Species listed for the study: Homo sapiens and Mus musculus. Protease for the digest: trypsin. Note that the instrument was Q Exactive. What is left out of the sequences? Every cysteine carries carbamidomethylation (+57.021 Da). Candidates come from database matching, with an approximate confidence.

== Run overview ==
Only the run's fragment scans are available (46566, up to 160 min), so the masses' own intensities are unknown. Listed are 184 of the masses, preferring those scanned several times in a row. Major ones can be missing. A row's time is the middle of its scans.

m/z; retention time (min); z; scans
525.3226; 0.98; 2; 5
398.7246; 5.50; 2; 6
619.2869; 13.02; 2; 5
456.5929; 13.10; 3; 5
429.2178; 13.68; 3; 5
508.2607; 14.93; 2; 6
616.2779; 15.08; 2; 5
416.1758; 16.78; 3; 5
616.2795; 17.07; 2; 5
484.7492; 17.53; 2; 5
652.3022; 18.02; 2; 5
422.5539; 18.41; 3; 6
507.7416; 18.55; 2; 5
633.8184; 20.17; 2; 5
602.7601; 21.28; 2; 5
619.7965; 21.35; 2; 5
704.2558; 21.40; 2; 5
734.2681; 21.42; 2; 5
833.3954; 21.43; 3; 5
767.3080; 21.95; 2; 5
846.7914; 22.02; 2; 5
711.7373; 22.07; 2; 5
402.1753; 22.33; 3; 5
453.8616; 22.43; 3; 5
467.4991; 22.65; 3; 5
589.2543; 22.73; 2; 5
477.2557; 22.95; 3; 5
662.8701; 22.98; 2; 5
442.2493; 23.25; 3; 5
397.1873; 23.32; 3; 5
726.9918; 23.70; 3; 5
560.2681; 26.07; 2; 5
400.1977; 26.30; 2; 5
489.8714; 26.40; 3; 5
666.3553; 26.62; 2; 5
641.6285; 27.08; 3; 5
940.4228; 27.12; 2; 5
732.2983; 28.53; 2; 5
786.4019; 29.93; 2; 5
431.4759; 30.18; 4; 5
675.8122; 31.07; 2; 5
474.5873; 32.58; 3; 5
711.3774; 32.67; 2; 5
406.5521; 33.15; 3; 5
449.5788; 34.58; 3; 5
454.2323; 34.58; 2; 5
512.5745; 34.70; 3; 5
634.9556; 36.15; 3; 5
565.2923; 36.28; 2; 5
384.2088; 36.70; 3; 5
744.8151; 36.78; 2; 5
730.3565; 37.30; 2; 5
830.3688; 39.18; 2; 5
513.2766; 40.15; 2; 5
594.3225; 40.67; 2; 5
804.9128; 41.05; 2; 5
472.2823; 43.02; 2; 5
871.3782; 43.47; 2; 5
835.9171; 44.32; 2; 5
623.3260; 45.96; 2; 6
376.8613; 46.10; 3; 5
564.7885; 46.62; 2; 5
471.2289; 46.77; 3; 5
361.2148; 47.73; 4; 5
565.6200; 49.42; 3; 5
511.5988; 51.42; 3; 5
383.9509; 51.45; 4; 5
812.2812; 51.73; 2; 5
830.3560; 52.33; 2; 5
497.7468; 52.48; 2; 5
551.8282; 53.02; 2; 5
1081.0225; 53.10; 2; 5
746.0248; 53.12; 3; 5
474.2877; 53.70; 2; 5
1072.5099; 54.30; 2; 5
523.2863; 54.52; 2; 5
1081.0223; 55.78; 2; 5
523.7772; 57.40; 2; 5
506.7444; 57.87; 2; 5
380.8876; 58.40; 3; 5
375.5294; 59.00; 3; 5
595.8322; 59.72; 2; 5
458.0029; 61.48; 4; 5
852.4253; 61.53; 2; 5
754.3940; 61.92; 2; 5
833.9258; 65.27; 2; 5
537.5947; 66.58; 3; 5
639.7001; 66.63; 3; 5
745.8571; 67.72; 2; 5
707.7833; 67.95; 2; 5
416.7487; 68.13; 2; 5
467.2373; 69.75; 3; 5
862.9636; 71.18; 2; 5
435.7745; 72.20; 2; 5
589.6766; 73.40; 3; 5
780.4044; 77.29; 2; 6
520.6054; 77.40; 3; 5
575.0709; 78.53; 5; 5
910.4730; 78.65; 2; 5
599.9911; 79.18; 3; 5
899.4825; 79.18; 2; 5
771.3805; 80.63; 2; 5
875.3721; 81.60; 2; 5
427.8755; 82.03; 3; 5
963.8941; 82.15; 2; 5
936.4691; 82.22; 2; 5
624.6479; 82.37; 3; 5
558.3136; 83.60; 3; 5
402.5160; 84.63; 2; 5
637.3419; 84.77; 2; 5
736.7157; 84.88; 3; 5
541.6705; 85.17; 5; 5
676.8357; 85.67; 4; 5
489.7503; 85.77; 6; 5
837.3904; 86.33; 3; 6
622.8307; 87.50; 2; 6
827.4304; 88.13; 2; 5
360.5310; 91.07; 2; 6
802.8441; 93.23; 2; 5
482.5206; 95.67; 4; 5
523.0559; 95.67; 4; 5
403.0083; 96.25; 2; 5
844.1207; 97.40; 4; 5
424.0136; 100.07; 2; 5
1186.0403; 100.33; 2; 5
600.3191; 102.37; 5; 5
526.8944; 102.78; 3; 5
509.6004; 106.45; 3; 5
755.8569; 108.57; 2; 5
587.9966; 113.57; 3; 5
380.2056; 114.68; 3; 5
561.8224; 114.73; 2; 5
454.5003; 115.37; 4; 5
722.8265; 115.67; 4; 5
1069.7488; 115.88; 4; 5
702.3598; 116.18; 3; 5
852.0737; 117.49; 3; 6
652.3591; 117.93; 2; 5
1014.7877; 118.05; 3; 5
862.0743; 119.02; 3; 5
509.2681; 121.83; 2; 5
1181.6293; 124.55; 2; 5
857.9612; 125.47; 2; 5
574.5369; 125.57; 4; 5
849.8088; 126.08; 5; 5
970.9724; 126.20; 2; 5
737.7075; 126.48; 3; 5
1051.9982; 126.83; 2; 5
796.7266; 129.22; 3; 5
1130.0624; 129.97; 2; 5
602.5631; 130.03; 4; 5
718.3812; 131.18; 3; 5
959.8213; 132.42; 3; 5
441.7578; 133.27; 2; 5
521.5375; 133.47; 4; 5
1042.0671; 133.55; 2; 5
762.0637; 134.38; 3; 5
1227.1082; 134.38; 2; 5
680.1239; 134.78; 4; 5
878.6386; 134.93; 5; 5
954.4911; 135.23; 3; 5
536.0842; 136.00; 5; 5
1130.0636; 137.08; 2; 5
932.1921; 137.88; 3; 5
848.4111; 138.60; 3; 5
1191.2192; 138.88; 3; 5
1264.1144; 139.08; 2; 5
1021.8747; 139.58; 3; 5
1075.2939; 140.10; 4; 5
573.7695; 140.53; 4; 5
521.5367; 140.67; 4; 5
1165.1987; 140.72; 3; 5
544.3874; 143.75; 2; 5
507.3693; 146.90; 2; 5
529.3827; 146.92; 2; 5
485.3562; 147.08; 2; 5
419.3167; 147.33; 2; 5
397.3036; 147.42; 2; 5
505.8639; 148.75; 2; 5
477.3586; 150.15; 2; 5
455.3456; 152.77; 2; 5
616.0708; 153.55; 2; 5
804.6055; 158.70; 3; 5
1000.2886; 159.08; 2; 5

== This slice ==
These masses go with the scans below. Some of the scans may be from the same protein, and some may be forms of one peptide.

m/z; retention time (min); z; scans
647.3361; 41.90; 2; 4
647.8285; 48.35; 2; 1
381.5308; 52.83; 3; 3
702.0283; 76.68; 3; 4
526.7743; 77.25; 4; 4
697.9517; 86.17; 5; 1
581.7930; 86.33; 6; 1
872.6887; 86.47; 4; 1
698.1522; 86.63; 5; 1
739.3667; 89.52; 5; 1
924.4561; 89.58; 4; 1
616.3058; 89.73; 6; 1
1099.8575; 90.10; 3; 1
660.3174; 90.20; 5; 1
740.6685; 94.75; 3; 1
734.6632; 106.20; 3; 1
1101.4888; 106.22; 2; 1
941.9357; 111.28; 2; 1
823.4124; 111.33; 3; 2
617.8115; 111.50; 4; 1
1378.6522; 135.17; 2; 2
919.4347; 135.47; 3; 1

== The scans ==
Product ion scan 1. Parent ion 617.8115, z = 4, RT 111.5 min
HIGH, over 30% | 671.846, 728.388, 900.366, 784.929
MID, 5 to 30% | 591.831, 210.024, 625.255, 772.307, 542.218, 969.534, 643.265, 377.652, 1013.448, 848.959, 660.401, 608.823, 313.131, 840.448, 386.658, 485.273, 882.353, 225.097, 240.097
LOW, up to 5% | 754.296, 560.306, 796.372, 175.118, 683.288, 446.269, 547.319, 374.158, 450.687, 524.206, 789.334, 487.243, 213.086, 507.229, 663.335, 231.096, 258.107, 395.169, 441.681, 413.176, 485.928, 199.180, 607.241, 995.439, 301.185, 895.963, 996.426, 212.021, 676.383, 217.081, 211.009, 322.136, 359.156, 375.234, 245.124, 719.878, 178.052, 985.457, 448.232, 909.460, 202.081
Annotated peaks: 175.118 -> y1 +R, 375.234 -> y3 +LS, 446.269 -> y4 +A, 547.319 -> y5 +T, 660.401 -> y6 +L, 969.534 -> y9 +PPD, 485.273 -> y9(2+), 591.831 -> y11(2+) +GR, 671.846 -> y12(2+) +C, 448.232 -> y12(3+), 728.388 -> y13(2+) +L, 485.928 -> y13(3+), 784.929 -> y14(2+) +L, 848.959 -> y15(2+) +Q, 225.097 -> b2 +HS, 413.176 -> b4 +TS, 542.218 -> b5 +E, 643.265 -> b6 +T, 322.136 -> b6(2+), 772.307 -> b7 +E, 386.658 -> b7(2+), 900.366 -> b8 +Q, 450.687 -> b8(2+), 1013.448 -> b9 +L, 507.229 -> b9(2+), 245.124 -> y2-17, 663.335 -> y12-17(2+), 719.878 -> y13-17(2+), 840.448 -> y15-17(2+), 395.169 -> b4-18, 524.206 -> b5-18, 625.255 -> b6-18, 313.131 -> b6-18(2+), 754.296 -> b7-18, 377.652 -> b7-18(2+), 882.353 -> b8-18, 441.681 -> b8-18(2+), 995.439 -> b9-18, 996.426 -> b9-17, 985.457 -> a9, 213.086 -> int(PD), 217.081 -> int(SE), 231.096 -> int(ET), 240.097 -> int(EQ-18), 258.107 -> int(EQ), 359.156 -> int(TEQ), 374.158 -> int(CGR), 487.243 -> int(LCGR)
Match: HSTSETEQLLCGRPPDLTALSR
Assignment confidence: 99%
Source protein: Sperm-associated antigen 5 (SPAG5, Q96R06, Homo sapiens)

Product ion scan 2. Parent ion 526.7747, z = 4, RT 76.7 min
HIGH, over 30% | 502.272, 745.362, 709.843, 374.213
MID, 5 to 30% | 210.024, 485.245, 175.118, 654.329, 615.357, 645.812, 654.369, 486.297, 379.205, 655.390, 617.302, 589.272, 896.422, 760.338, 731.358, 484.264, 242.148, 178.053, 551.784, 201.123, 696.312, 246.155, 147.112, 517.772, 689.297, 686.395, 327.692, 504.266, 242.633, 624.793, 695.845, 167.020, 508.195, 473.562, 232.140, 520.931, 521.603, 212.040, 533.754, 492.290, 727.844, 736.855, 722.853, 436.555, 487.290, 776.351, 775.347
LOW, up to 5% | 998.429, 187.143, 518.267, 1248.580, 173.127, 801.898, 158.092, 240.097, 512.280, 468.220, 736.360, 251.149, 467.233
Annotated peaks: 175.118 -> y1 +R, 246.155 -> y2 +A, 374.213 -> y3 +Q, 502.272 -> y4 +Q, 615.357 -> y5 +L, 686.395 -> y6 +A, 242.148 -> b2 +LQ, 379.205 -> b3 +H, 492.290 -> b4 +L, 551.784 -> b9(2+), 617.302 -> b10(2+) +M, 645.812 -> b11(2+) +G, 709.843 -> b12(2+) +Q, 473.562 -> b12(3+), 745.362 -> b13(2+) +A, 801.898 -> b14(2+) +L, 158.092 -> y1-17, 484.264 -> y4-18, 485.245 -> y4-17, 736.360 -> b13-18(2+), 736.855 -> b13-17(2+), 251.149 -> int(HL)
Match: LQHLKESHEMGQALQQAR
Assignment confidence: 99%
Source protein: Sperm-associated antigen 5 (SPAG5, Q96R06, Homo sapiens)

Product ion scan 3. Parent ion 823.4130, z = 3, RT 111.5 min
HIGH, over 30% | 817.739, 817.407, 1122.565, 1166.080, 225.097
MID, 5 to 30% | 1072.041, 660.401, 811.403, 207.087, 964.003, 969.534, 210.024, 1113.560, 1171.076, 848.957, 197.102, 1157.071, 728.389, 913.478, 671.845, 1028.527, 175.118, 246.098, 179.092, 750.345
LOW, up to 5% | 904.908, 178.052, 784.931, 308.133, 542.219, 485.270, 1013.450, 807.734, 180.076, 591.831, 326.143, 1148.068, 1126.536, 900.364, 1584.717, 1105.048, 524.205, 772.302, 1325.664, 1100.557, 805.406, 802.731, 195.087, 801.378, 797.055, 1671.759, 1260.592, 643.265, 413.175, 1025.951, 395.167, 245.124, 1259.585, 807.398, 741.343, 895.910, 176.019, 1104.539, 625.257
The same neutral mass as scan 1, at another charge and at about the same time. Recurring here: that scan's y6, y9, y9(2+), y11(2+), y12(2+), y13(2+), y14(2+) and y15(2+).
Annotated peaks: 175.118 -> y1 +R, 660.401 -> y6, 969.534 -> y9 +PPD, 485.270 -> y9(2+), 591.831 -> y11(2+) +GR, 671.845 -> y12(2+) +C, 728.389 -> y13(2+) +L, 784.931 -> y14(2+) +L, 848.957 -> y15(2+) +Q, 913.478 -> y16(2+) +E, 964.003 -> y17(2+) +T, 1028.527 -> y18(2+) +E, 1072.041 -> y19(2+) +S, 1122.565 -> y20(2+) +T, 1166.080 -> y21(2+) +S, 225.097 -> b2 +HS, 326.143 -> b3 +T, 413.175 -> b4 +S, 542.219 -> b5 +E, 643.265 -> b6 +T, 772.302 -> b7 +E, 900.364 -> b8 +Q, 1013.450 -> b9 +L, 1126.536 -> b10 +L, 750.345 -> b13(2+) +CGR, 904.908 -> b16(2+) +PPD, 245.124 -> y2-17, 1325.664 -> y12-17, 1113.560 -> y20-18(2+), 1157.071 -> y21-18(2+), 207.087 -> b2-18, 308.133 -> b3-18, 395.167 -> b4-18, 524.205 -> b5-18, 625.257 -> b6-18, 741.343 -> b13-18(2+), 895.910 -> b16-18(2+), 197.102 -> a2, 817.407 -> prec-18(3+), 817.739 -> prec-17(3+)
Match: HSTSETEQLLCGRPPDLTALSR
Assignment confidence: 99%
Source protein: Sperm-associated antigen 5 (SPAG5, Q96R06, Homo sapiens)

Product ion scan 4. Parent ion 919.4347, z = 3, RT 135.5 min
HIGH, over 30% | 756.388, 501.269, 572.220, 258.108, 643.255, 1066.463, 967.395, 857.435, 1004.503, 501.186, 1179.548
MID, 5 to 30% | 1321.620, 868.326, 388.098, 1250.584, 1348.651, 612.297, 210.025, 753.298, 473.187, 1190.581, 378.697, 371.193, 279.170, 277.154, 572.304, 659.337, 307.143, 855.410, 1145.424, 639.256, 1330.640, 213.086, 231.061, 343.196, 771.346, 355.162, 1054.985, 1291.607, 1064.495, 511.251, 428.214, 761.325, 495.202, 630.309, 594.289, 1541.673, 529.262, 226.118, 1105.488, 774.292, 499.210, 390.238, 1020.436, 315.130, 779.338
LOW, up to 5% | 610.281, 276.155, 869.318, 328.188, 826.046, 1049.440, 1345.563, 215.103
Annotated peaks: 276.155 -> y2 +EK, 501.269 -> y4 +PQ, 572.304 -> y5 +A, 659.337 -> y6 +S, 756.388 -> y7 +P, 378.697 -> y7(2+), 857.435 -> y8 +T, 1004.503 -> y9 +F, 1190.581 -> y10 +W, 1348.651 -> y12 +GT, 258.108 -> b3 +DAA, 371.193 -> b4 +I, 428.214 -> b5 +G, 529.262 -> b6 +T, 630.309 -> b7 +T, 1330.640 -> y12-18, 1054.985 -> y19-18(2+), 511.251 -> b6-18, 612.297 -> b7-18, 343.196 -> a4, 226.118 -> int(PQ), 355.162 -> int(PQE), 610.281 -> int(PSAPQE)
Match: DAAIGTTPFSTCSVGTWFTPSAPQEK
Assignment confidence: 99%
Source protein: Sperm-associated antigen 5 (SPAG5, Q96R06, Homo sapiens)

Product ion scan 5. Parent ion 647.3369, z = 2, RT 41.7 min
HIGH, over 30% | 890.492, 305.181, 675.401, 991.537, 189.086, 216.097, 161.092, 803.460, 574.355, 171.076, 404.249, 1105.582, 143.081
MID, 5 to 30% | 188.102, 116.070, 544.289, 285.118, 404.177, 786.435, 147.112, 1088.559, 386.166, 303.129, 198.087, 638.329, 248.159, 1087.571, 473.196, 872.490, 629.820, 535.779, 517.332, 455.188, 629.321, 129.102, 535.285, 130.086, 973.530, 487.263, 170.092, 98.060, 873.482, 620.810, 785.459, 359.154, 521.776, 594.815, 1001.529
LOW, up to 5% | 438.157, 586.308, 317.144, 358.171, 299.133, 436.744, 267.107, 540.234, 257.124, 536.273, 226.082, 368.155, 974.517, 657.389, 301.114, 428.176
Annotated peaks: 147.112 -> y1 +K, 248.159 -> y2 +T, 305.181 -> y3 +G, 404.249 -> y4 +V, 517.332 -> y5 +L, 574.355 -> y6 +G, 675.401 -> y7 +T, 803.460 -> y8 +Q, 890.492 -> y9 +S, 991.537 -> y10 +T, 1105.582 -> y11 +N, 189.086 -> b2 +ST, 303.129 -> b3 +N, 404.177 -> b4 +T, 129.102 -> y1-18, 130.086 -> y1-17, 657.389 -> y7-18, 786.435 -> y8-17, 436.744 -> y9-18(2+), 973.530 -> y10-18, 974.517 -> y10-17, 487.263 -> y10-18(2+), 1087.571 -> y11-18, 1088.559 -> y11-17, 544.289 -> y11-18(2+), 594.815 -> y12-18(2+), 171.076 -> b2-18, 285.118 -> b3-18, 386.166 -> b4-18, 473.196 -> b5-18, 161.092 -> a2, 638.329 -> prec-18(2+), 188.102 -> int(TN-28), 198.087 -> int(TN-18), 216.097 -> int(TN), 299.133 -> int(TNT-18), 317.144 -> int(TNT)
Match: STNTSQTGLVGTK
Assignment confidence: 99%
Source protein: Sperm-associated antigen 5 (SPAG5, Q96R06, Homo sapiens)

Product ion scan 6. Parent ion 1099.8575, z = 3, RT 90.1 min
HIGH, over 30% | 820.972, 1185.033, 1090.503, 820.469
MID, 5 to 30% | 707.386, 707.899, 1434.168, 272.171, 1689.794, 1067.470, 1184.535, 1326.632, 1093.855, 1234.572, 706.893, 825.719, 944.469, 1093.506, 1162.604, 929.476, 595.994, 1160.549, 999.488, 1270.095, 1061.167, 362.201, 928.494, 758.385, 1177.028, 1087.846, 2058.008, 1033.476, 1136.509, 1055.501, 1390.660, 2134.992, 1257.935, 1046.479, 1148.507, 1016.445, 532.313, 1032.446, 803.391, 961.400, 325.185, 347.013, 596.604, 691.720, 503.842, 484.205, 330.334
Annotated peaks: 362.201 -> y3 +TNK, 532.313 -> y5 +GI, 944.469 -> y9, 1160.549 -> y11 +TD, 1390.660 -> y13 +TQ(+0.98), 1136.509 -> y21(2+), 1185.033 -> y22(2+) +P, 1234.572 -> y23(2+) +V, 1270.095 -> y24(2+) +A, 1326.632 -> y25(2+) +L, 1434.168 -> y27(2+) +SQ, 758.385 -> b6, 928.494 -> b8 +AV, 1162.604 -> b10 +PH, 1177.028 -> b21(2+), 1093.506 -> prec-18(3+), 1093.855 -> prec-17(3+)
Match: DWKSQLAVPHPETQDSSTQ(+0.98)TDTSHSGITNK with an M+1 precursor
Assignment confidence: 40%
Competing matches: DWKSQLAVPHPETQ(+0.98)DSSTQTDTSHSGITNK with an M+1 precursor (prob. 40%); DWKSQLAVPHPETQDSSTQTDTSHSGITNK with an M+2 precursor (prob. 5%)
A deamidated peptide is hard to tell from a heavier isotope of the unmodified one.
Source protein: Sperm-associated antigen 5 (SPAG5, Q96R06, Homo sapiens)

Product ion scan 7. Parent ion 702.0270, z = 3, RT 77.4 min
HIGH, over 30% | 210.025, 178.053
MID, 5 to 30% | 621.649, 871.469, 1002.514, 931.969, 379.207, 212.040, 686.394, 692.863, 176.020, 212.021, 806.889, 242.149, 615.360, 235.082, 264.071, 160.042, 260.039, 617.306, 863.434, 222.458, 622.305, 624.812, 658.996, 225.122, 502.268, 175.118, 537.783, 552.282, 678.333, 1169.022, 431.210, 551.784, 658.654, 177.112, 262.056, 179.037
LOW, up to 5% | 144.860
Same neutral mass as scan 2, at another charge. The peaks in common include that scan's b2, b3, b9(2+), b10(2+), y1, y4, y5 and y6.
Annotated peaks: 175.118 -> y1 +R, 502.268 -> y4 +QQA, 615.360 -> y5 +L, 686.394 -> y6 +A, 871.469 -> y8 +GQ, 1002.514 -> y9 +M, 678.333 -> y12(2+) +SHE, 806.889 -> y14(2+) +KE, 863.434 -> y15(2+) +L, 931.969 -> y16(2+) +H, 621.649 -> y16(3+), 242.149 -> b2 +LQ, 379.207 -> b3 +H, 551.784 -> b9(2+), 617.306 -> b10(2+) +M, 225.122 -> b2-17, 552.282 -> b9(2+) 13C
Match: LQHLKESHEMGQALQQAR
Assignment confidence: 99%
Source protein: Sperm-associated antigen 5 (SPAG5, Q96R06, Homo sapiens)

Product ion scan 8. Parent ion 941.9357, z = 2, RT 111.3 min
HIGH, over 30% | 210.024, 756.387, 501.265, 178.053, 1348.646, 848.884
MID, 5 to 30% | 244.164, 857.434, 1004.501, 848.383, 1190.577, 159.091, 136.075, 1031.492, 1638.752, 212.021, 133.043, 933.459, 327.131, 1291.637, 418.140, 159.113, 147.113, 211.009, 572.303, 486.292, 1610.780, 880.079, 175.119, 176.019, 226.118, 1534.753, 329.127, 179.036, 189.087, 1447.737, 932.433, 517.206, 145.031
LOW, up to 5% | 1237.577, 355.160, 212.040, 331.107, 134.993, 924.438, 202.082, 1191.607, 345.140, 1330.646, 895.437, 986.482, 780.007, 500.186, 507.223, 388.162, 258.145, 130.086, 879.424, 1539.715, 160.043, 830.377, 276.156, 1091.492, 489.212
Against scan 4, the neutral mass is about 873.43 Da lighter. Recurring here: that scan's y2, y4, y5, y7, y8, y9, y10 and y12.
Annotated peaks: 147.113 -> y1 +K, 276.156 -> y2 +E, 501.265 -> y4 +PQ, 572.303 -> y5 +A, 756.387 -> y7 +PS, 857.434 -> y8 +T, 1004.501 -> y9 +F, 1190.577 -> y10 +W, 1291.637 -> y11 +T, 1348.646 -> y12 +G, 1447.737 -> y13 +V, 1534.753 -> y14 +S, 189.087 -> b2 +ST, 130.086 -> y1-17, 258.145 -> y2-18, 986.482 -> y9-18, 1330.646 -> y12-18, 331.107 -> b3-18, 418.140 -> b4-18, 517.206 -> b5-18, 355.160 -> int(PQE), 133.043 -> imm C(cam), 159.091 -> imm W
Match: STCSVGTWFTPSAPQEK
Assignment confidence: 99%
Source protein: Sperm-associated antigen 5 (SPAG5, Q96R06, Homo sapiens)

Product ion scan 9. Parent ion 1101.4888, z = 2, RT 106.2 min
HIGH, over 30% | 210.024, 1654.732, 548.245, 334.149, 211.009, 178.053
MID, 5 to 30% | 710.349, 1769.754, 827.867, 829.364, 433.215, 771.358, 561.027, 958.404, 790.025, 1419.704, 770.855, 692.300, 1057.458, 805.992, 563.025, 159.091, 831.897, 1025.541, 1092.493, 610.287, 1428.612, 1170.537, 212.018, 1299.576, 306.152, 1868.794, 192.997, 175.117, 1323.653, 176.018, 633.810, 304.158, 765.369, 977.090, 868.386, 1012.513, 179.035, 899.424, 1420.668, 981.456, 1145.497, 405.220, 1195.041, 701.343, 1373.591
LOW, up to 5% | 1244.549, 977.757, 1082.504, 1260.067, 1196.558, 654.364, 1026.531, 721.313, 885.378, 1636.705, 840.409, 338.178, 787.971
Annotated peaks: 175.117 -> y1 +R, 304.158 -> y2 +E, 692.300 -> y6, 829.364 -> y7 +H, 958.404 -> y8 +E, 1057.458 -> y9 +V, 1170.537 -> y10 +I, 1299.576 -> y11 +E, 1428.612 -> y12 +E, 1654.732 -> y14 +PE, 827.867 -> y14(2+), 1868.794 -> y16 +VD, 334.149 -> b3 +VN(-17.03)H, 433.215 -> b4 +V, 548.245 -> b5 +D, 1145.497 -> b10, 1244.549 -> b11 +V, 1373.591 -> b12 +E, 1769.754 -> b16, 885.378 -> b16(2+), 1636.705 -> y14-18, 306.152 -> a3, 405.220 -> a4, 1092.493 -> prec-18(2+)
Match: VN(-17.03)HVDPEEEIVEHGAMEER
Assignment confidence: 70%
Source protein: Sperm-associated antigen 5 (SPAG5, Q96R06, Homo sapiens), if the peptide is right

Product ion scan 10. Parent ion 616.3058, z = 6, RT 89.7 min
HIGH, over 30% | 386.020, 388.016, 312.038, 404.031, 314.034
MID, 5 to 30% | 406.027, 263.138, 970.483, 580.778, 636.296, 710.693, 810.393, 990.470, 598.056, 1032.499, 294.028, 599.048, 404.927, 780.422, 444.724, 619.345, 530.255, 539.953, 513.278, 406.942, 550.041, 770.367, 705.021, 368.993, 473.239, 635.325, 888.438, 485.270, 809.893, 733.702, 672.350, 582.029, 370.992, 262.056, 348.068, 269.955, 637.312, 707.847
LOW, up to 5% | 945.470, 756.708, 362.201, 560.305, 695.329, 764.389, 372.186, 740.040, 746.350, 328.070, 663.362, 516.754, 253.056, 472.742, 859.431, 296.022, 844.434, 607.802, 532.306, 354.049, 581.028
Annotated peaks: 362.201 -> y3 +TNK, 532.306 -> y5 +GI, 619.345 -> y6 +S, 472.742 -> y9(2+) +TSH, 530.255 -> y10(2+) +D, 580.778 -> y11(2+) +T, 695.329 -> y13(2+) +TQ, 513.278 -> b4, 663.362 -> b11(2+), 780.422 -> b13(2+) +PH, 672.350 -> b17(3+), 710.693 -> b18(3+) +D, 636.296 -> y12-17(2+)
Match: QLRDWKSQLAVPHPETQDSSTQTDTSHSGITNK
Assignment confidence: 90%
Source protein: Sperm-associated antigen 5 (SPAG5, Q96R06, Homo sapiens)

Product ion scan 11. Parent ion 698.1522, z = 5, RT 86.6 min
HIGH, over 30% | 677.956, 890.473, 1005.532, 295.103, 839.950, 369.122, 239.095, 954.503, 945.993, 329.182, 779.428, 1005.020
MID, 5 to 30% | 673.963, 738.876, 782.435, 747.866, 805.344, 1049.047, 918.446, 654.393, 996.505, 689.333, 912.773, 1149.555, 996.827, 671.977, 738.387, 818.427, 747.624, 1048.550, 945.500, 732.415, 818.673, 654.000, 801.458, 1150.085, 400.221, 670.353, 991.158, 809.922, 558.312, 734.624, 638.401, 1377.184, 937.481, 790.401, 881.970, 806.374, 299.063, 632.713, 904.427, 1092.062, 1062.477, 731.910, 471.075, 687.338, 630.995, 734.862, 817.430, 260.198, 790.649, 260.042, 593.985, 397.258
Annotated peaks: 260.198 -> y2 +LK, 397.258 -> y3 +H, 638.401 -> y5 +LQ, 731.910 -> y13(2+), 782.435 -> y14(2+) +T, 839.950 -> y15(2+) +D, 890.473 -> y16(2+) +T, 593.985 -> y16(3+), 954.503 -> y17(2+) +Q, 1005.020 -> y18(2+) +T, 670.353 -> y18(3+), 1048.550 -> y19(2+) +S, 1092.062 -> y20(2+) +S, 1149.555 -> y21(2+) +D, 1377.184 -> y25(2+), 918.446 -> y25(3+), 329.182 -> b3 +SQL, 400.221 -> b4 +A, 904.427 -> b17(2+), 881.970 -> y16-17(2+), 945.500 -> y17-18(2+), 945.993 -> y17-17(2+), 732.415 -> y13(2+) 13C, 1049.047 -> y19(2+) 13C
Match: SQLAVPHPETQDSSTQTDTSHSGITNKLQHLK with an M+1 precursor
Assignment confidence: 99%
Source protein: Sperm-associated antigen 5 (SPAG5, Q96R06, Homo sapiens)

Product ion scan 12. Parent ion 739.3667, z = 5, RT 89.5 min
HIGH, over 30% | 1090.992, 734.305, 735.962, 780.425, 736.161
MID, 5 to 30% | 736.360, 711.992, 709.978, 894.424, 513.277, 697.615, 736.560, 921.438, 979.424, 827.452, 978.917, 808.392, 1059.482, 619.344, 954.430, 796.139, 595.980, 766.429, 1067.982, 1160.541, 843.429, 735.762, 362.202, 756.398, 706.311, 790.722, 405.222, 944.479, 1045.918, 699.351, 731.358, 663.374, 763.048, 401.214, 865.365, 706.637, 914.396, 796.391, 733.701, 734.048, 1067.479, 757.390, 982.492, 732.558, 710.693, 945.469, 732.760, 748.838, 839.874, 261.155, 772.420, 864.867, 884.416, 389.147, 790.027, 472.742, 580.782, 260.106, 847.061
The same neutral mass as scan 10, in a different charge state and at about the same time. The peaks in common include scan 10's b4, b11(2+), b13(2+), b18(3+), y3, y6, y9(2+) and y11(2+).
Annotated peaks: 261.155 -> y2 +NK, 362.202 -> y3 +T, 619.344 -> y6 +SGI, 756.398 -> y7 +H, 843.429 -> y8 +S, 944.479 -> y9 +T, 472.742 -> y9(2+), 1160.541 -> y11 +TD, 580.782 -> y11(2+), 839.874 -> y16(2+), 954.430 -> y18(2+) +TQ, 1067.479 -> y20(2+) +PE, 711.992 -> y20(3+), 790.027 -> y22(3+) +PH, 884.416 -> y25(3+) +LAV, 513.277 -> b4, 699.351 -> b5 +W, 827.452 -> b6 +K, 663.374 -> b11(2+), 780.425 -> b13(2+) +PH, 595.980 -> b15(3+) +PE, 710.693 -> b18(3+) +TQD, 405.222 -> b6-18(2+), 735.762 -> prec-18(5+), 735.962 -> prec-17(5+), 736.161 -> prec-17(5+) 13C, 736.360 -> prec-17(5+) 13C2, 736.560 -> prec-17(5+) 13C3, 1067.982 -> y20(2+) 13C
Match: QLRDWKSQLAVPHPETQDSSTQTDTSHSGITNK
Assignment confidence: 99%
Source protein: Sperm-associated antigen 5 (SPAG5, Q96R06, Homo sapiens)

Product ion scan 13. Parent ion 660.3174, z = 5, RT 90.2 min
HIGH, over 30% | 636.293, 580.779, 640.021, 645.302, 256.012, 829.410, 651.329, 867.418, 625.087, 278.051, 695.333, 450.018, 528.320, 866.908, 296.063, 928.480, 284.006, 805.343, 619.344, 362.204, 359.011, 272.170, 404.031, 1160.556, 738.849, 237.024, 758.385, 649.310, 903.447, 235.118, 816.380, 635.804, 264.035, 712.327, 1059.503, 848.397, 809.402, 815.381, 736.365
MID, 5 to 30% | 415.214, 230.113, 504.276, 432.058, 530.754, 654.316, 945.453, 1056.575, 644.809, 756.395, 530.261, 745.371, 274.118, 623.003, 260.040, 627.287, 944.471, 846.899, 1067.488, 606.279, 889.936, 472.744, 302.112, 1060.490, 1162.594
Annotated peaks: 362.204 -> y3 +TNK, 619.344 -> y6 +SGI, 756.395 -> y7 +H, 944.471 -> y9 +TS, 472.744 -> y9(2+), 1059.503 -> y10 +D, 530.261 -> y10(2+), 1160.556 -> y11 +T, 580.779 -> y11(2+), 644.809 -> y12(2+) +Q, 695.333 -> y13(2+) +T, 738.849 -> y14(2+) +S, 1067.488 -> y20(2+), 302.112 -> b2 +DW, 645.302 -> b5 +KSQ, 758.385 -> b6 +L, 829.410 -> b7 +A, 415.214 -> b7(2+), 928.480 -> b8 +V, 1162.594 -> b10 +PH, 745.371 -> b13(2+) +PET, 809.402 -> b14(2+) +Q, 866.908 -> b15(2+) +D, 636.293 -> b17(3+) +SS, 635.804 -> y12-18(2+), 627.287 -> b5-18, 504.276 -> b9-18(2+), 736.365 -> b13-18(2+), 945.453 -> b17-17(2+), 274.118 -> a2, 230.113 -> int(TQ), 235.118 -> int(PH)
Match: DWKSQLAVPHPETQDSSTQTDTSHSGITNK with an M+2 precursor
Assignment confidence: 99%
Source protein: Sperm-associated antigen 5 (SPAG5, Q96R06, Homo sapiens)

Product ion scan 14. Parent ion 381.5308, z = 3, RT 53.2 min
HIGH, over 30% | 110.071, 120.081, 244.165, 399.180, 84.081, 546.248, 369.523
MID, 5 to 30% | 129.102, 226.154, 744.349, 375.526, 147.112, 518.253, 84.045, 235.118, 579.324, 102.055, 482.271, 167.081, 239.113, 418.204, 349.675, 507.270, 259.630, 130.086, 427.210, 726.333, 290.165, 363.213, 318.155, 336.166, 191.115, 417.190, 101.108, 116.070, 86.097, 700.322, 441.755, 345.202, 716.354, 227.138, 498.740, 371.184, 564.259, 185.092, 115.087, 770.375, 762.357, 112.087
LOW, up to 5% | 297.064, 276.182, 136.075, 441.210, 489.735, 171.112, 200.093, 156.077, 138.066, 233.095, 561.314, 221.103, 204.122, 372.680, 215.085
Annotated peaks: 147.112 -> y1 +K, 244.165 -> y2 +P, 191.115 -> y3(2+) +H, 482.271 -> y4 +T, 579.324 -> y5 +P, 290.165 -> y5(2+), 441.755 -> y7(2+) +RF, 507.270 -> y8(2+) +M, 417.190 -> b3 +EMR, 564.259 -> b4 +F, 762.357 -> b6 +PT, 498.740 -> b8(2+) +HP, 129.102 -> y1-18, 130.086 -> y1-17, 226.154 -> y2-18, 227.138 -> y2-17, 363.213 -> y3-18, 561.314 -> y5-18, 399.180 -> b3-18, 200.093 -> b3-18(2+), 546.248 -> b4-18, 744.349 -> b6-18, 372.680 -> b6-18(2+), 441.210 -> b7-18(2+), 489.735 -> b8-18(2+), 102.055 -> a1, 233.095 -> a2, 375.526 -> prec-18(3+), 221.103 -> int(TH-18), 235.118 -> int(HP), 239.113 -> int(TH), 318.155 -> int(PTH-18), 336.166 -> int(PTH), 84.045 -> imm E-18, 84.081 -> imm K-17, 101.108 -> imm K, 110.071 -> imm H, 112.087 -> imm R-17, 120.081 -> imm F
Match: EMRFPTHPK
Assignment confidence: 99%
Source protein: Sperm-associated antigen 5 (SPAG5, Q96R06, Homo sapiens)

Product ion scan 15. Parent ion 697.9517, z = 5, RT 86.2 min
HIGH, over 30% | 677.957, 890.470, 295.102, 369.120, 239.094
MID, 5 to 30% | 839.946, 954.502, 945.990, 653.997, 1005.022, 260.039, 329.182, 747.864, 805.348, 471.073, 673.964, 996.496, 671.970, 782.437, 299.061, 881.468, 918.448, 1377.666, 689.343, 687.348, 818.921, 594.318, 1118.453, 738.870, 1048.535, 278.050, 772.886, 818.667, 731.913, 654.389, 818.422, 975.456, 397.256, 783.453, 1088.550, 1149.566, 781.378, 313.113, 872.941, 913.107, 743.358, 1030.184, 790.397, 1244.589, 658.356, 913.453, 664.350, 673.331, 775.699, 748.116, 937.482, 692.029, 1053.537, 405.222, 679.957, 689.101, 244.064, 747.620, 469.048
Annotated peaks: 397.256 -> y3 +HLK, 731.913 -> y13(2+), 782.437 -> y14(2+) +T, 839.946 -> y15(2+) +D, 890.470 -> y16(2+) +T, 954.502 -> y17(2+) +Q, 1005.022 -> y18(2+) +T, 1048.535 -> y19(2+) +S, 1149.566 -> y21(2+) +DS, 918.448 -> y25(3+), 996.496 -> y27(3+) +PH, 329.182 -> b3 +SQL, 881.468 -> y16-18(2+), 945.990 -> y17-17(2+), 405.222 -> int(AVPH)
Match: SQLAVPHPETQDSSTQTDTSHSGITNKLQHLK
Assignment confidence: 90%
Source protein: Sperm-associated antigen 5 (SPAG5, Q96R06, Homo sapiens)

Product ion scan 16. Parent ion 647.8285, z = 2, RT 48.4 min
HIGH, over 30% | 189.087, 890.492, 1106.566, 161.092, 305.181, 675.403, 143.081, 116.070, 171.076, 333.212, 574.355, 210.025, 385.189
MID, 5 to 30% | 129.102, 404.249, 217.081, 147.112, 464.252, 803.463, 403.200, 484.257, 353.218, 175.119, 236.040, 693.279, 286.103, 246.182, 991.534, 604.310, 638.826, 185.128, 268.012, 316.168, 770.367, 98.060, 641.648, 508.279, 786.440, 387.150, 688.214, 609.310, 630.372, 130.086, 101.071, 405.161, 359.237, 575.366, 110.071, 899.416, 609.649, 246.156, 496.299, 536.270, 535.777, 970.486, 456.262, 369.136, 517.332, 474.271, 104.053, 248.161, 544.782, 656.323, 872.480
Against scan 5, this peptide measures about 0.98 Da heavier. Shared peaks include scan 5's y3, y4, y5, y6, y7, y8, y9 and y10. Shifted by that mass: scan 5's b4 to 405.161, y11 to 1106.566.
Annotated peaks: 147.112 -> y1 +K, 248.161 -> y2 +T, 305.181 -> y3 +G, 404.249 -> y4 +V, 517.332 -> y5 +L, 574.355 -> y6 +G, 675.403 -> y7 +T, 803.463 -> y8 +Q, 890.492 -> y9 +S, 991.534 -> y10 +T, 1106.566 -> y11 +N(+0.98), 604.310 -> y12(2+) +T, 189.087 -> b2 +ST, 405.161 -> b4 +N(+0.98)T, 129.102 -> y1-18, 130.086 -> y1-17, 786.440 -> y8-17, 872.480 -> y9-18, 544.782 -> y11-18(2+), 171.076 -> b2-18, 286.103 -> b3-18, 387.150 -> b4-18, 161.092 -> a2, 638.826 -> prec-18(2+), 217.081 -> int(TN(+0.98)), 101.071 -> imm Q
Match: STN(+0.98)TSQTGLVGTK
Assignment confidence: 99%
Source protein: Sperm-associated antigen 5 (SPAG5, Q96R06, Homo sapiens)

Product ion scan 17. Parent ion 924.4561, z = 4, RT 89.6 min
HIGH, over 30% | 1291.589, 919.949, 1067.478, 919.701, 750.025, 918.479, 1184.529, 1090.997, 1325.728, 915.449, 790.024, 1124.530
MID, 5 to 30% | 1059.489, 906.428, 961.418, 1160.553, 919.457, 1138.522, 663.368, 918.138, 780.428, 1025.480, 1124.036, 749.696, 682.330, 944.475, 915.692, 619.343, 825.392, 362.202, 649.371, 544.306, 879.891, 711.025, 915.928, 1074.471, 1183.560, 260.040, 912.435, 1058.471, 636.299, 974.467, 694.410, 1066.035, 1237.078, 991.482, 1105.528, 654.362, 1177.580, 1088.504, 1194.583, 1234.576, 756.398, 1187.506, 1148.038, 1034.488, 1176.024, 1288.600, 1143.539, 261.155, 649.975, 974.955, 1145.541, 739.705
Annotated peaks: 261.155 -> y2 +NK, 362.202 -> y3 +T, 619.343 -> y6 +SGI, 756.398 -> y7 +H, 944.475 -> y9 +TS, 1059.489 -> y10 +D, 1160.553 -> y11 +T, 1288.600 -> y12 +Q, 1067.478 -> y20(2+), 1184.529 -> y22(2+) +PH, 790.024 -> y22(3+), 1325.728 -> b11, 663.368 -> b11(2+), 780.428 -> b13(2+) +PH, 739.705 -> b19(3+), 1025.480 -> b27(3+), 1143.539 -> y11-17, 636.299 -> y12-17(2+), 1058.471 -> y20-18(2+), 1176.024 -> y22-17(2+), 682.330 -> b5-17, 654.362 -> b11-18(2+), 1194.583 -> b21-17(2+), 919.457 -> prec-18(4+), 919.701 -> prec-17(4+), 919.949 -> prec-17(4+) 13C
Match: QLRDWKSQLAVPHPETQDSSTQTDTSHSGITNK with an M+2 precursor
Assignment confidence: 90%
Source protein: Sperm-associated antigen 5 (SPAG5, Q96R06, Homo sapiens)

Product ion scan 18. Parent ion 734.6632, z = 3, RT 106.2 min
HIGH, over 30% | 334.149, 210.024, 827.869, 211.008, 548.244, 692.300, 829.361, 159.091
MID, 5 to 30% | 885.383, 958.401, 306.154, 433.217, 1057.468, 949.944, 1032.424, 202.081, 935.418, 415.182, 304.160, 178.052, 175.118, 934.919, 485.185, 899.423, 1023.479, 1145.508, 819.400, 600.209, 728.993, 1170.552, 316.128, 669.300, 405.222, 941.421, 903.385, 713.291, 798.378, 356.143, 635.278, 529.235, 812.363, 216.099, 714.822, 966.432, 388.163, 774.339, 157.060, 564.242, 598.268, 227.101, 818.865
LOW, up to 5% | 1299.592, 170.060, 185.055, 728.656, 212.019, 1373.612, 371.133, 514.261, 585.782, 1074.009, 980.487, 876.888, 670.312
Annotated peaks: 175.118 -> y1 +R, 304.160 -> y2 +E, 564.242 -> y4 +ME, 635.278 -> y5 +A, 692.300 -> y6 +G, 829.361 -> y7 +H, 415.182 -> y7(2+), 958.401 -> y8 +E, 1057.468 -> y9 +V, 529.235 -> y9(2+), 1170.552 -> y10 +I, 585.782 -> y10(2+), 1299.592 -> y11 +E, 714.822 -> y12(2+) +E, 827.869 -> y14(2+) +PE, 934.919 -> y16(2+) +VD, 669.300 -> y17(3+) +H, 334.149 -> b3 +VN(-17.03)H, 433.217 -> b4 +V, 548.244 -> b5 +D, 774.339 -> b7 +PE, 903.385 -> b8 +E, 1032.424 -> b9 +E, 1145.508 -> b10 +I, 1373.612 -> b12 +VE, 885.383 -> b16(2+), 818.865 -> y14-18(2+), 306.154 -> a3, 405.222 -> a4, 728.656 -> prec-18(3+), 227.101 -> int(PE), 356.143 -> int(PEE), 485.185 -> int(PEEE), 598.268 -> int(PEEEI), 728.993 -> prec-18(3+) 13C, 935.418 -> y16(2+) 13C
Match: VN(-17.03)HVDPEEEIVEHGAMEER
Assignment confidence: 70%
Source protein: Sperm-associated antigen 5 (SPAG5, Q96R06, Homo sapiens), if the peptide is right

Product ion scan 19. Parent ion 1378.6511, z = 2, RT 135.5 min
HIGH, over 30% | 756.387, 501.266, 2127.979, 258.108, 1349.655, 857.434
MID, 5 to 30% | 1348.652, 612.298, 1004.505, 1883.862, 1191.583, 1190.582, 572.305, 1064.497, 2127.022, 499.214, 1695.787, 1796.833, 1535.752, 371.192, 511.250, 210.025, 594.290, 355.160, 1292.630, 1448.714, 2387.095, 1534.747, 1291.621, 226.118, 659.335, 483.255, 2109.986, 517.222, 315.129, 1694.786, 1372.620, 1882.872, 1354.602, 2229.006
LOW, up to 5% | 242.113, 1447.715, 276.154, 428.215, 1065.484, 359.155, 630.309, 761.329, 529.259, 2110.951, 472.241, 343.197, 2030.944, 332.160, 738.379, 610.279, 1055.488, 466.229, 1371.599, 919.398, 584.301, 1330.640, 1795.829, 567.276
The same neutral mass as scan 4, in a different charge state and at about the same time. The peaks in common include scan 4's y4, y5, y6, y7, y8, y9, y10 and y12.
Annotated peaks: 276.154 -> y2 +EK, 501.266 -> y4 +PQ, 572.305 -> y5 +A, 659.335 -> y6 +S, 756.387 -> y7 +P, 857.434 -> y8 +T, 1004.505 -> y9 +F, 1190.582 -> y10 +W, 1291.621 -> y11 +T, 1348.652 -> y12 +G, 1447.715 -> y13 +V, 1534.747 -> y14 +S, 1694.786 -> y15 +C, 1795.829 -> y16 +T, 1882.872 -> y17 +S, 258.108 -> b3 +DAA, 371.192 -> b4 +I, 428.215 -> b5 +G, 529.259 -> b6 +T, 630.309 -> b7 +T, 483.255 -> y4-18, 738.379 -> y7-18, 1330.640 -> y12-18, 1055.488 -> y19-17(2+), 511.250 -> b6-18, 612.298 -> b7-18, 343.197 -> a4, 226.118 -> int(PQ), 332.160 -> int(PFS), 355.160 -> int(PQE), 610.279 -> int(PSAPQE), 1191.583 -> y10 13C, 1292.630 -> y11 13C, 1349.655 -> y12 13C, 1448.714 -> y13 13C, 1535.752 -> y14 13C
Match: DAAIGTTPFSTCSVGTWFTPSAPQEK
Assignment confidence: 99%
Source protein: Sperm-associated antigen 5 (SPAG5, Q96R06, Homo sapiens)

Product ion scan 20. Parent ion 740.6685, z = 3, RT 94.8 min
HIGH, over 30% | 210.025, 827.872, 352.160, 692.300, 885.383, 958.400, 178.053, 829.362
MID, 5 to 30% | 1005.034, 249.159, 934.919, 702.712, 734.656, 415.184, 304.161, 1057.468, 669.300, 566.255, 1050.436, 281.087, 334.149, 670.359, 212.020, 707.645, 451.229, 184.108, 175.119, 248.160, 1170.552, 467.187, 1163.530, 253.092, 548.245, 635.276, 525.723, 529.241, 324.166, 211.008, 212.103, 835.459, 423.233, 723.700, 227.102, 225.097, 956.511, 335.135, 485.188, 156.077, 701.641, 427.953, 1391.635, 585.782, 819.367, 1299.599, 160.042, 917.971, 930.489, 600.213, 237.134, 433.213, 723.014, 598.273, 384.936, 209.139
Annotated peaks: 175.119 -> y1 +R, 304.161 -> y2 +E, 635.276 -> y5 +AME, 692.300 -> y6 +G, 829.362 -> y7 +H, 415.184 -> y7(2+), 958.400 -> y8 +E, 1057.468 -> y9 +V, 529.241 -> y9(2+), 1170.552 -> y10 +I, 585.782 -> y10(2+), 1299.599 -> y11 +E, 827.872 -> y14(2+) +PEE, 885.383 -> y15(2+) +D, 934.919 -> y16(2+) +V, 669.300 -> y17(3+) +H, 707.645 -> y18(3+) +N(+0.98), 352.160 -> b3 +VN(+0.98)H, 451.229 -> b4 +V, 566.255 -> b5 +D, 1050.436 -> b9, 525.723 -> b9(2+), 1163.530 -> b10 +I, 1391.635 -> b12 +VE, 819.367 -> y14-17(2+), 334.149 -> b3-18, 335.135 -> b3-17, 548.245 -> b5-18, 324.166 -> a3, 423.233 -> a4, 734.656 -> prec-18(3+), 209.139 -> int(HV-28), 225.097 -> int(N(+0.98)H-28), 227.102 -> int(PE), 237.134 -> int(HV), 253.092 -> int(N(+0.98)H), 467.187 -> int(N(+0.98)HVD), 485.188 -> int(PEEE), 598.273 -> int(PEEEI)
Match: VN(+0.98)HVDPEEEIVEHGAMEER
Assignment confidence: 95%
Source protein: Sperm-associated antigen 5 (SPAG5, Q96R06, Homo sapiens)

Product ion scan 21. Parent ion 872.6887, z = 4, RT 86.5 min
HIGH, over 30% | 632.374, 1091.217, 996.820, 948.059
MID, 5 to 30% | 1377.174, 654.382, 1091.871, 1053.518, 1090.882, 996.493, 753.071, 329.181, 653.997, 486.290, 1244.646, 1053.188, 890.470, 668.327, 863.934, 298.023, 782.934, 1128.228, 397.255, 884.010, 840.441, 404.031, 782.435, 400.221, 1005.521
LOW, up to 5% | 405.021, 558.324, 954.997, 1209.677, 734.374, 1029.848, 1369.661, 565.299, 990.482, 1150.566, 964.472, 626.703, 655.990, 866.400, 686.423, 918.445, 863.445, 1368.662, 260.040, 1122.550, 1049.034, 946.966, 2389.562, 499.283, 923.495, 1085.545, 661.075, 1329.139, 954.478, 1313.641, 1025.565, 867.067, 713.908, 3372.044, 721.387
Annotated peaks: 397.255 -> y3 +HLK, 782.435 -> y14(2+), 890.470 -> y16(2+) +TD, 954.997 -> y17(2+) +Q(+0.98), 1005.521 -> y18(2+) +T, 1049.034 -> y19(2+) +S, 1329.139 -> y24(2+), 964.472 -> y26(3+) +HP, 996.820 -> y27(3+) +P, 1029.848 -> y28(3+) +V, 1053.518 -> y29(3+) +A, 1091.217 -> y30(3+) +L, 329.181 -> b3 +SQL, 400.221 -> b4 +A, 499.283 -> b5 +V, 1368.662 -> y25-18(2+), 782.934 -> y14(2+) 13C
Match: SQLAVPHPETQDSSTQ(+0.98)TDTSHSGITNKLQHLK with an M+1 precursor
Assignment confidence: 40%
Competing matches: SQLAVPHPETQDSSTQTDTSHSGITNKLQHLK with an M+2 precursor (prob. 25%); SQLAVPHPETQDSSTQTDTSHSGITN(+0.98)KLQHLK with an M+1 precursor (prob. 20%); SQLAVPHPETQDSSTQTDTSHSGITNKLQ(+0.98)HLK with an M+1 precursor (prob. 5%)
A deamidated peptide is hard to tell from a heavier isotope of the unmodified one.
Source protein: Sperm-associated antigen 5 (SPAG5, Q96R06, Homo sapiens)

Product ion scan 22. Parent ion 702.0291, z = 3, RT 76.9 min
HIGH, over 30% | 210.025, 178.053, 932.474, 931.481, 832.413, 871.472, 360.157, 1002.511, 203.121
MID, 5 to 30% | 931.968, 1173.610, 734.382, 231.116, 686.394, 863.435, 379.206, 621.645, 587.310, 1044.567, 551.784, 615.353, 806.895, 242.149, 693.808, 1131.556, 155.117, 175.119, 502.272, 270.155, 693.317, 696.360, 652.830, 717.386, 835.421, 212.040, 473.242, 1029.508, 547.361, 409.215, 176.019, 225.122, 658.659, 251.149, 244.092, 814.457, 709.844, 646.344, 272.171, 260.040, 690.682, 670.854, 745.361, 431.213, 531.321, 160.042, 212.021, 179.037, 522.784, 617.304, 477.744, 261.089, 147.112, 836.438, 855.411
Same neutral mass as scan 2, in a different charge state and at about the same time. The peaks in common include scan 2's b9(2+), b10(2+), b12(2+), b13(2+), y1, y4, y5 and y6.
Annotated peaks: 175.119 -> y1 +R, 502.272 -> y4 +QQA, 615.353 -> y5 +L, 686.394 -> y6 +A, 814.457 -> y7 +Q, 871.472 -> y8 +G, 1002.511 -> y9 +M, 1131.556 -> y10 +E, 806.895 -> y14(2+), 863.435 -> y15(2+) +L, 931.968 -> y16(2+) +H, 621.645 -> y16(3+), 242.149 -> b2 +LQ, 379.206 -> b3 +H, 551.784 -> b9(2+), 617.304 -> b10(2+) +M, 709.844 -> b12(2+) +GQ, 745.361 -> b13(2+) +A, 225.122 -> b2-17, 932.474 -> y16(2+) 13C
Match: LQHLKESHEMGQALQQAR
Assignment confidence: 99%
Source protein: Sperm-associated antigen 5 (SPAG5, Q96R06, Homo sapiens)

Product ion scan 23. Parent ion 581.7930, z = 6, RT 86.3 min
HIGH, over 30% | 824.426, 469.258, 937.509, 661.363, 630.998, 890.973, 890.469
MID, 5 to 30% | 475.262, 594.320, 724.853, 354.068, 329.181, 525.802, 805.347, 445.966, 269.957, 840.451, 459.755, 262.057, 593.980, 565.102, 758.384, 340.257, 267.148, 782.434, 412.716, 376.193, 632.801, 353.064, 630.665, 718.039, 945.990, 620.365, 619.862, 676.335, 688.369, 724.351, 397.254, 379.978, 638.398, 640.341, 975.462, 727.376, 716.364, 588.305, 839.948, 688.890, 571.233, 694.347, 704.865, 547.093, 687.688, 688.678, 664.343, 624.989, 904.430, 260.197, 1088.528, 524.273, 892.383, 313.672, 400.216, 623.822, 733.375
Same neutral mass as scan 15, in a different charge state and at about the same time. Recurring here: scan 15's b3, y3, y14(2+), y15(2+) and y16(2+).
Annotated peaks: 260.197 -> y2 +LK, 397.254 -> y3 +H, 638.398 -> y5 +LQ, 619.862 -> y11(2+), 782.434 -> y14(2+) +TSH, 839.948 -> y15(2+) +D, 890.469 -> y16(2+) +T, 593.980 -> y16(3+), 329.181 -> b3 +SQL, 400.216 -> b4 +A, 904.430 -> b17(2+), 945.990 -> y17-17(2+), 716.364 -> b7-17, 594.320 -> y16(3+) 13C, 620.365 -> y11(2+) 13C, 840.451 -> y15(2+) 13C, 890.973 -> y16(2+) 13C
Match: SQLAVPHPETQDSSTQTDTSHSGITNKLQHLK
Assignment confidence: 90%
Source protein: Sperm-associated antigen 5 (SPAG5, Q96R06, Homo sapiens)

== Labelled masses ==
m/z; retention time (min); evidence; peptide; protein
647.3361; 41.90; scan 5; STNTSQTGLVGTK; SPAG5
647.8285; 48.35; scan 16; STN(+0.98)TSQTGLVGTK; SPAG5
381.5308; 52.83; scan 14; EMRFPTHPK; SPAG5
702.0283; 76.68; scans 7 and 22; LQHLKESHEMGQALQQAR; SPAG5
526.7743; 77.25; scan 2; LQHLKESHEMGQALQQAR; SPAG5
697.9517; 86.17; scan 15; SQLAVPHPETQDSSTQTDTSHSGITNKLQHLK; SPAG5
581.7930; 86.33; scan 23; SQLAVPHPETQDSSTQTDTSHSGITNKLQHLK; SPAG5
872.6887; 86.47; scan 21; SQLAVPHPETQDSSTQ(+0.98)TDTSHSGITNKLQHLK with an M+1 precursor (uncertain); SPAG5
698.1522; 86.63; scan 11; SQLAVPHPETQDSSTQTDTSHSGITNKLQHLK with an M+1 precursor; SPAG5
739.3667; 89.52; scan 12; QLRDWKSQLAVPHPETQDSSTQTDTSHSGITNK; SPAG5
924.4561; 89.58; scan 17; QLRDWKSQLAVPHPETQDSSTQTDTSHSGITNK with an M+2 precursor; SPAG5
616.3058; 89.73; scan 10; QLRDWKSQLAVPHPETQDSSTQTDTSHSGITNK; SPAG5
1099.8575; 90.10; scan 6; DWKSQLAVPHPETQDSSTQ(+0.98)TDTSHSGITNK with an M+1 precursor (uncertain); SPAG5
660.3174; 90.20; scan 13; DWKSQLAVPHPETQDSSTQTDTSHSGITNK with an M+2 precursor; SPAG5
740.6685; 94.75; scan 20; VN(+0.98)HVDPEEEIVEHGAMEER; SPAG5
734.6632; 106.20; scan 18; VN(-17.03)HVDPEEEIVEHGAMEER (uncertain); SPAG5, if the peptide is right
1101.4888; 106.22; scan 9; VN(-17.03)HVDPEEEIVEHGAMEER (uncertain); SPAG5, if the peptide is right
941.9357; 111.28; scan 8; STCSVGTWFTPSAPQEK; SPAG5
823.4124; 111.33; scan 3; HSTSETEQLLCGRPPDLTALSR; SPAG5
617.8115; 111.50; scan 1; HSTSETEQLLCGRPPDLTALSR; SPAG5
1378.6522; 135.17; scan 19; DAAIGTTPFSTCSVGTWFTPSAPQEK; SPAG5
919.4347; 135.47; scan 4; DAAIGTTPFSTCSVGTWFTPSAPQEK; SPAG5

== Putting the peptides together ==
- Scans 1, 2, 3, 4, 5, 6, 7, 8, 10, 11, 12, 13, 14, 15, 16, 17, 19, 20, 21, 22 and 23: 10 peptides of Sperm-associated antigen 5 (SPAG5, Q96R06, Homo sapiens). These scans cover residues 260-287, 371-431 and 451-501 of its 1193 residues. Scans 9 and 18 may belong here too.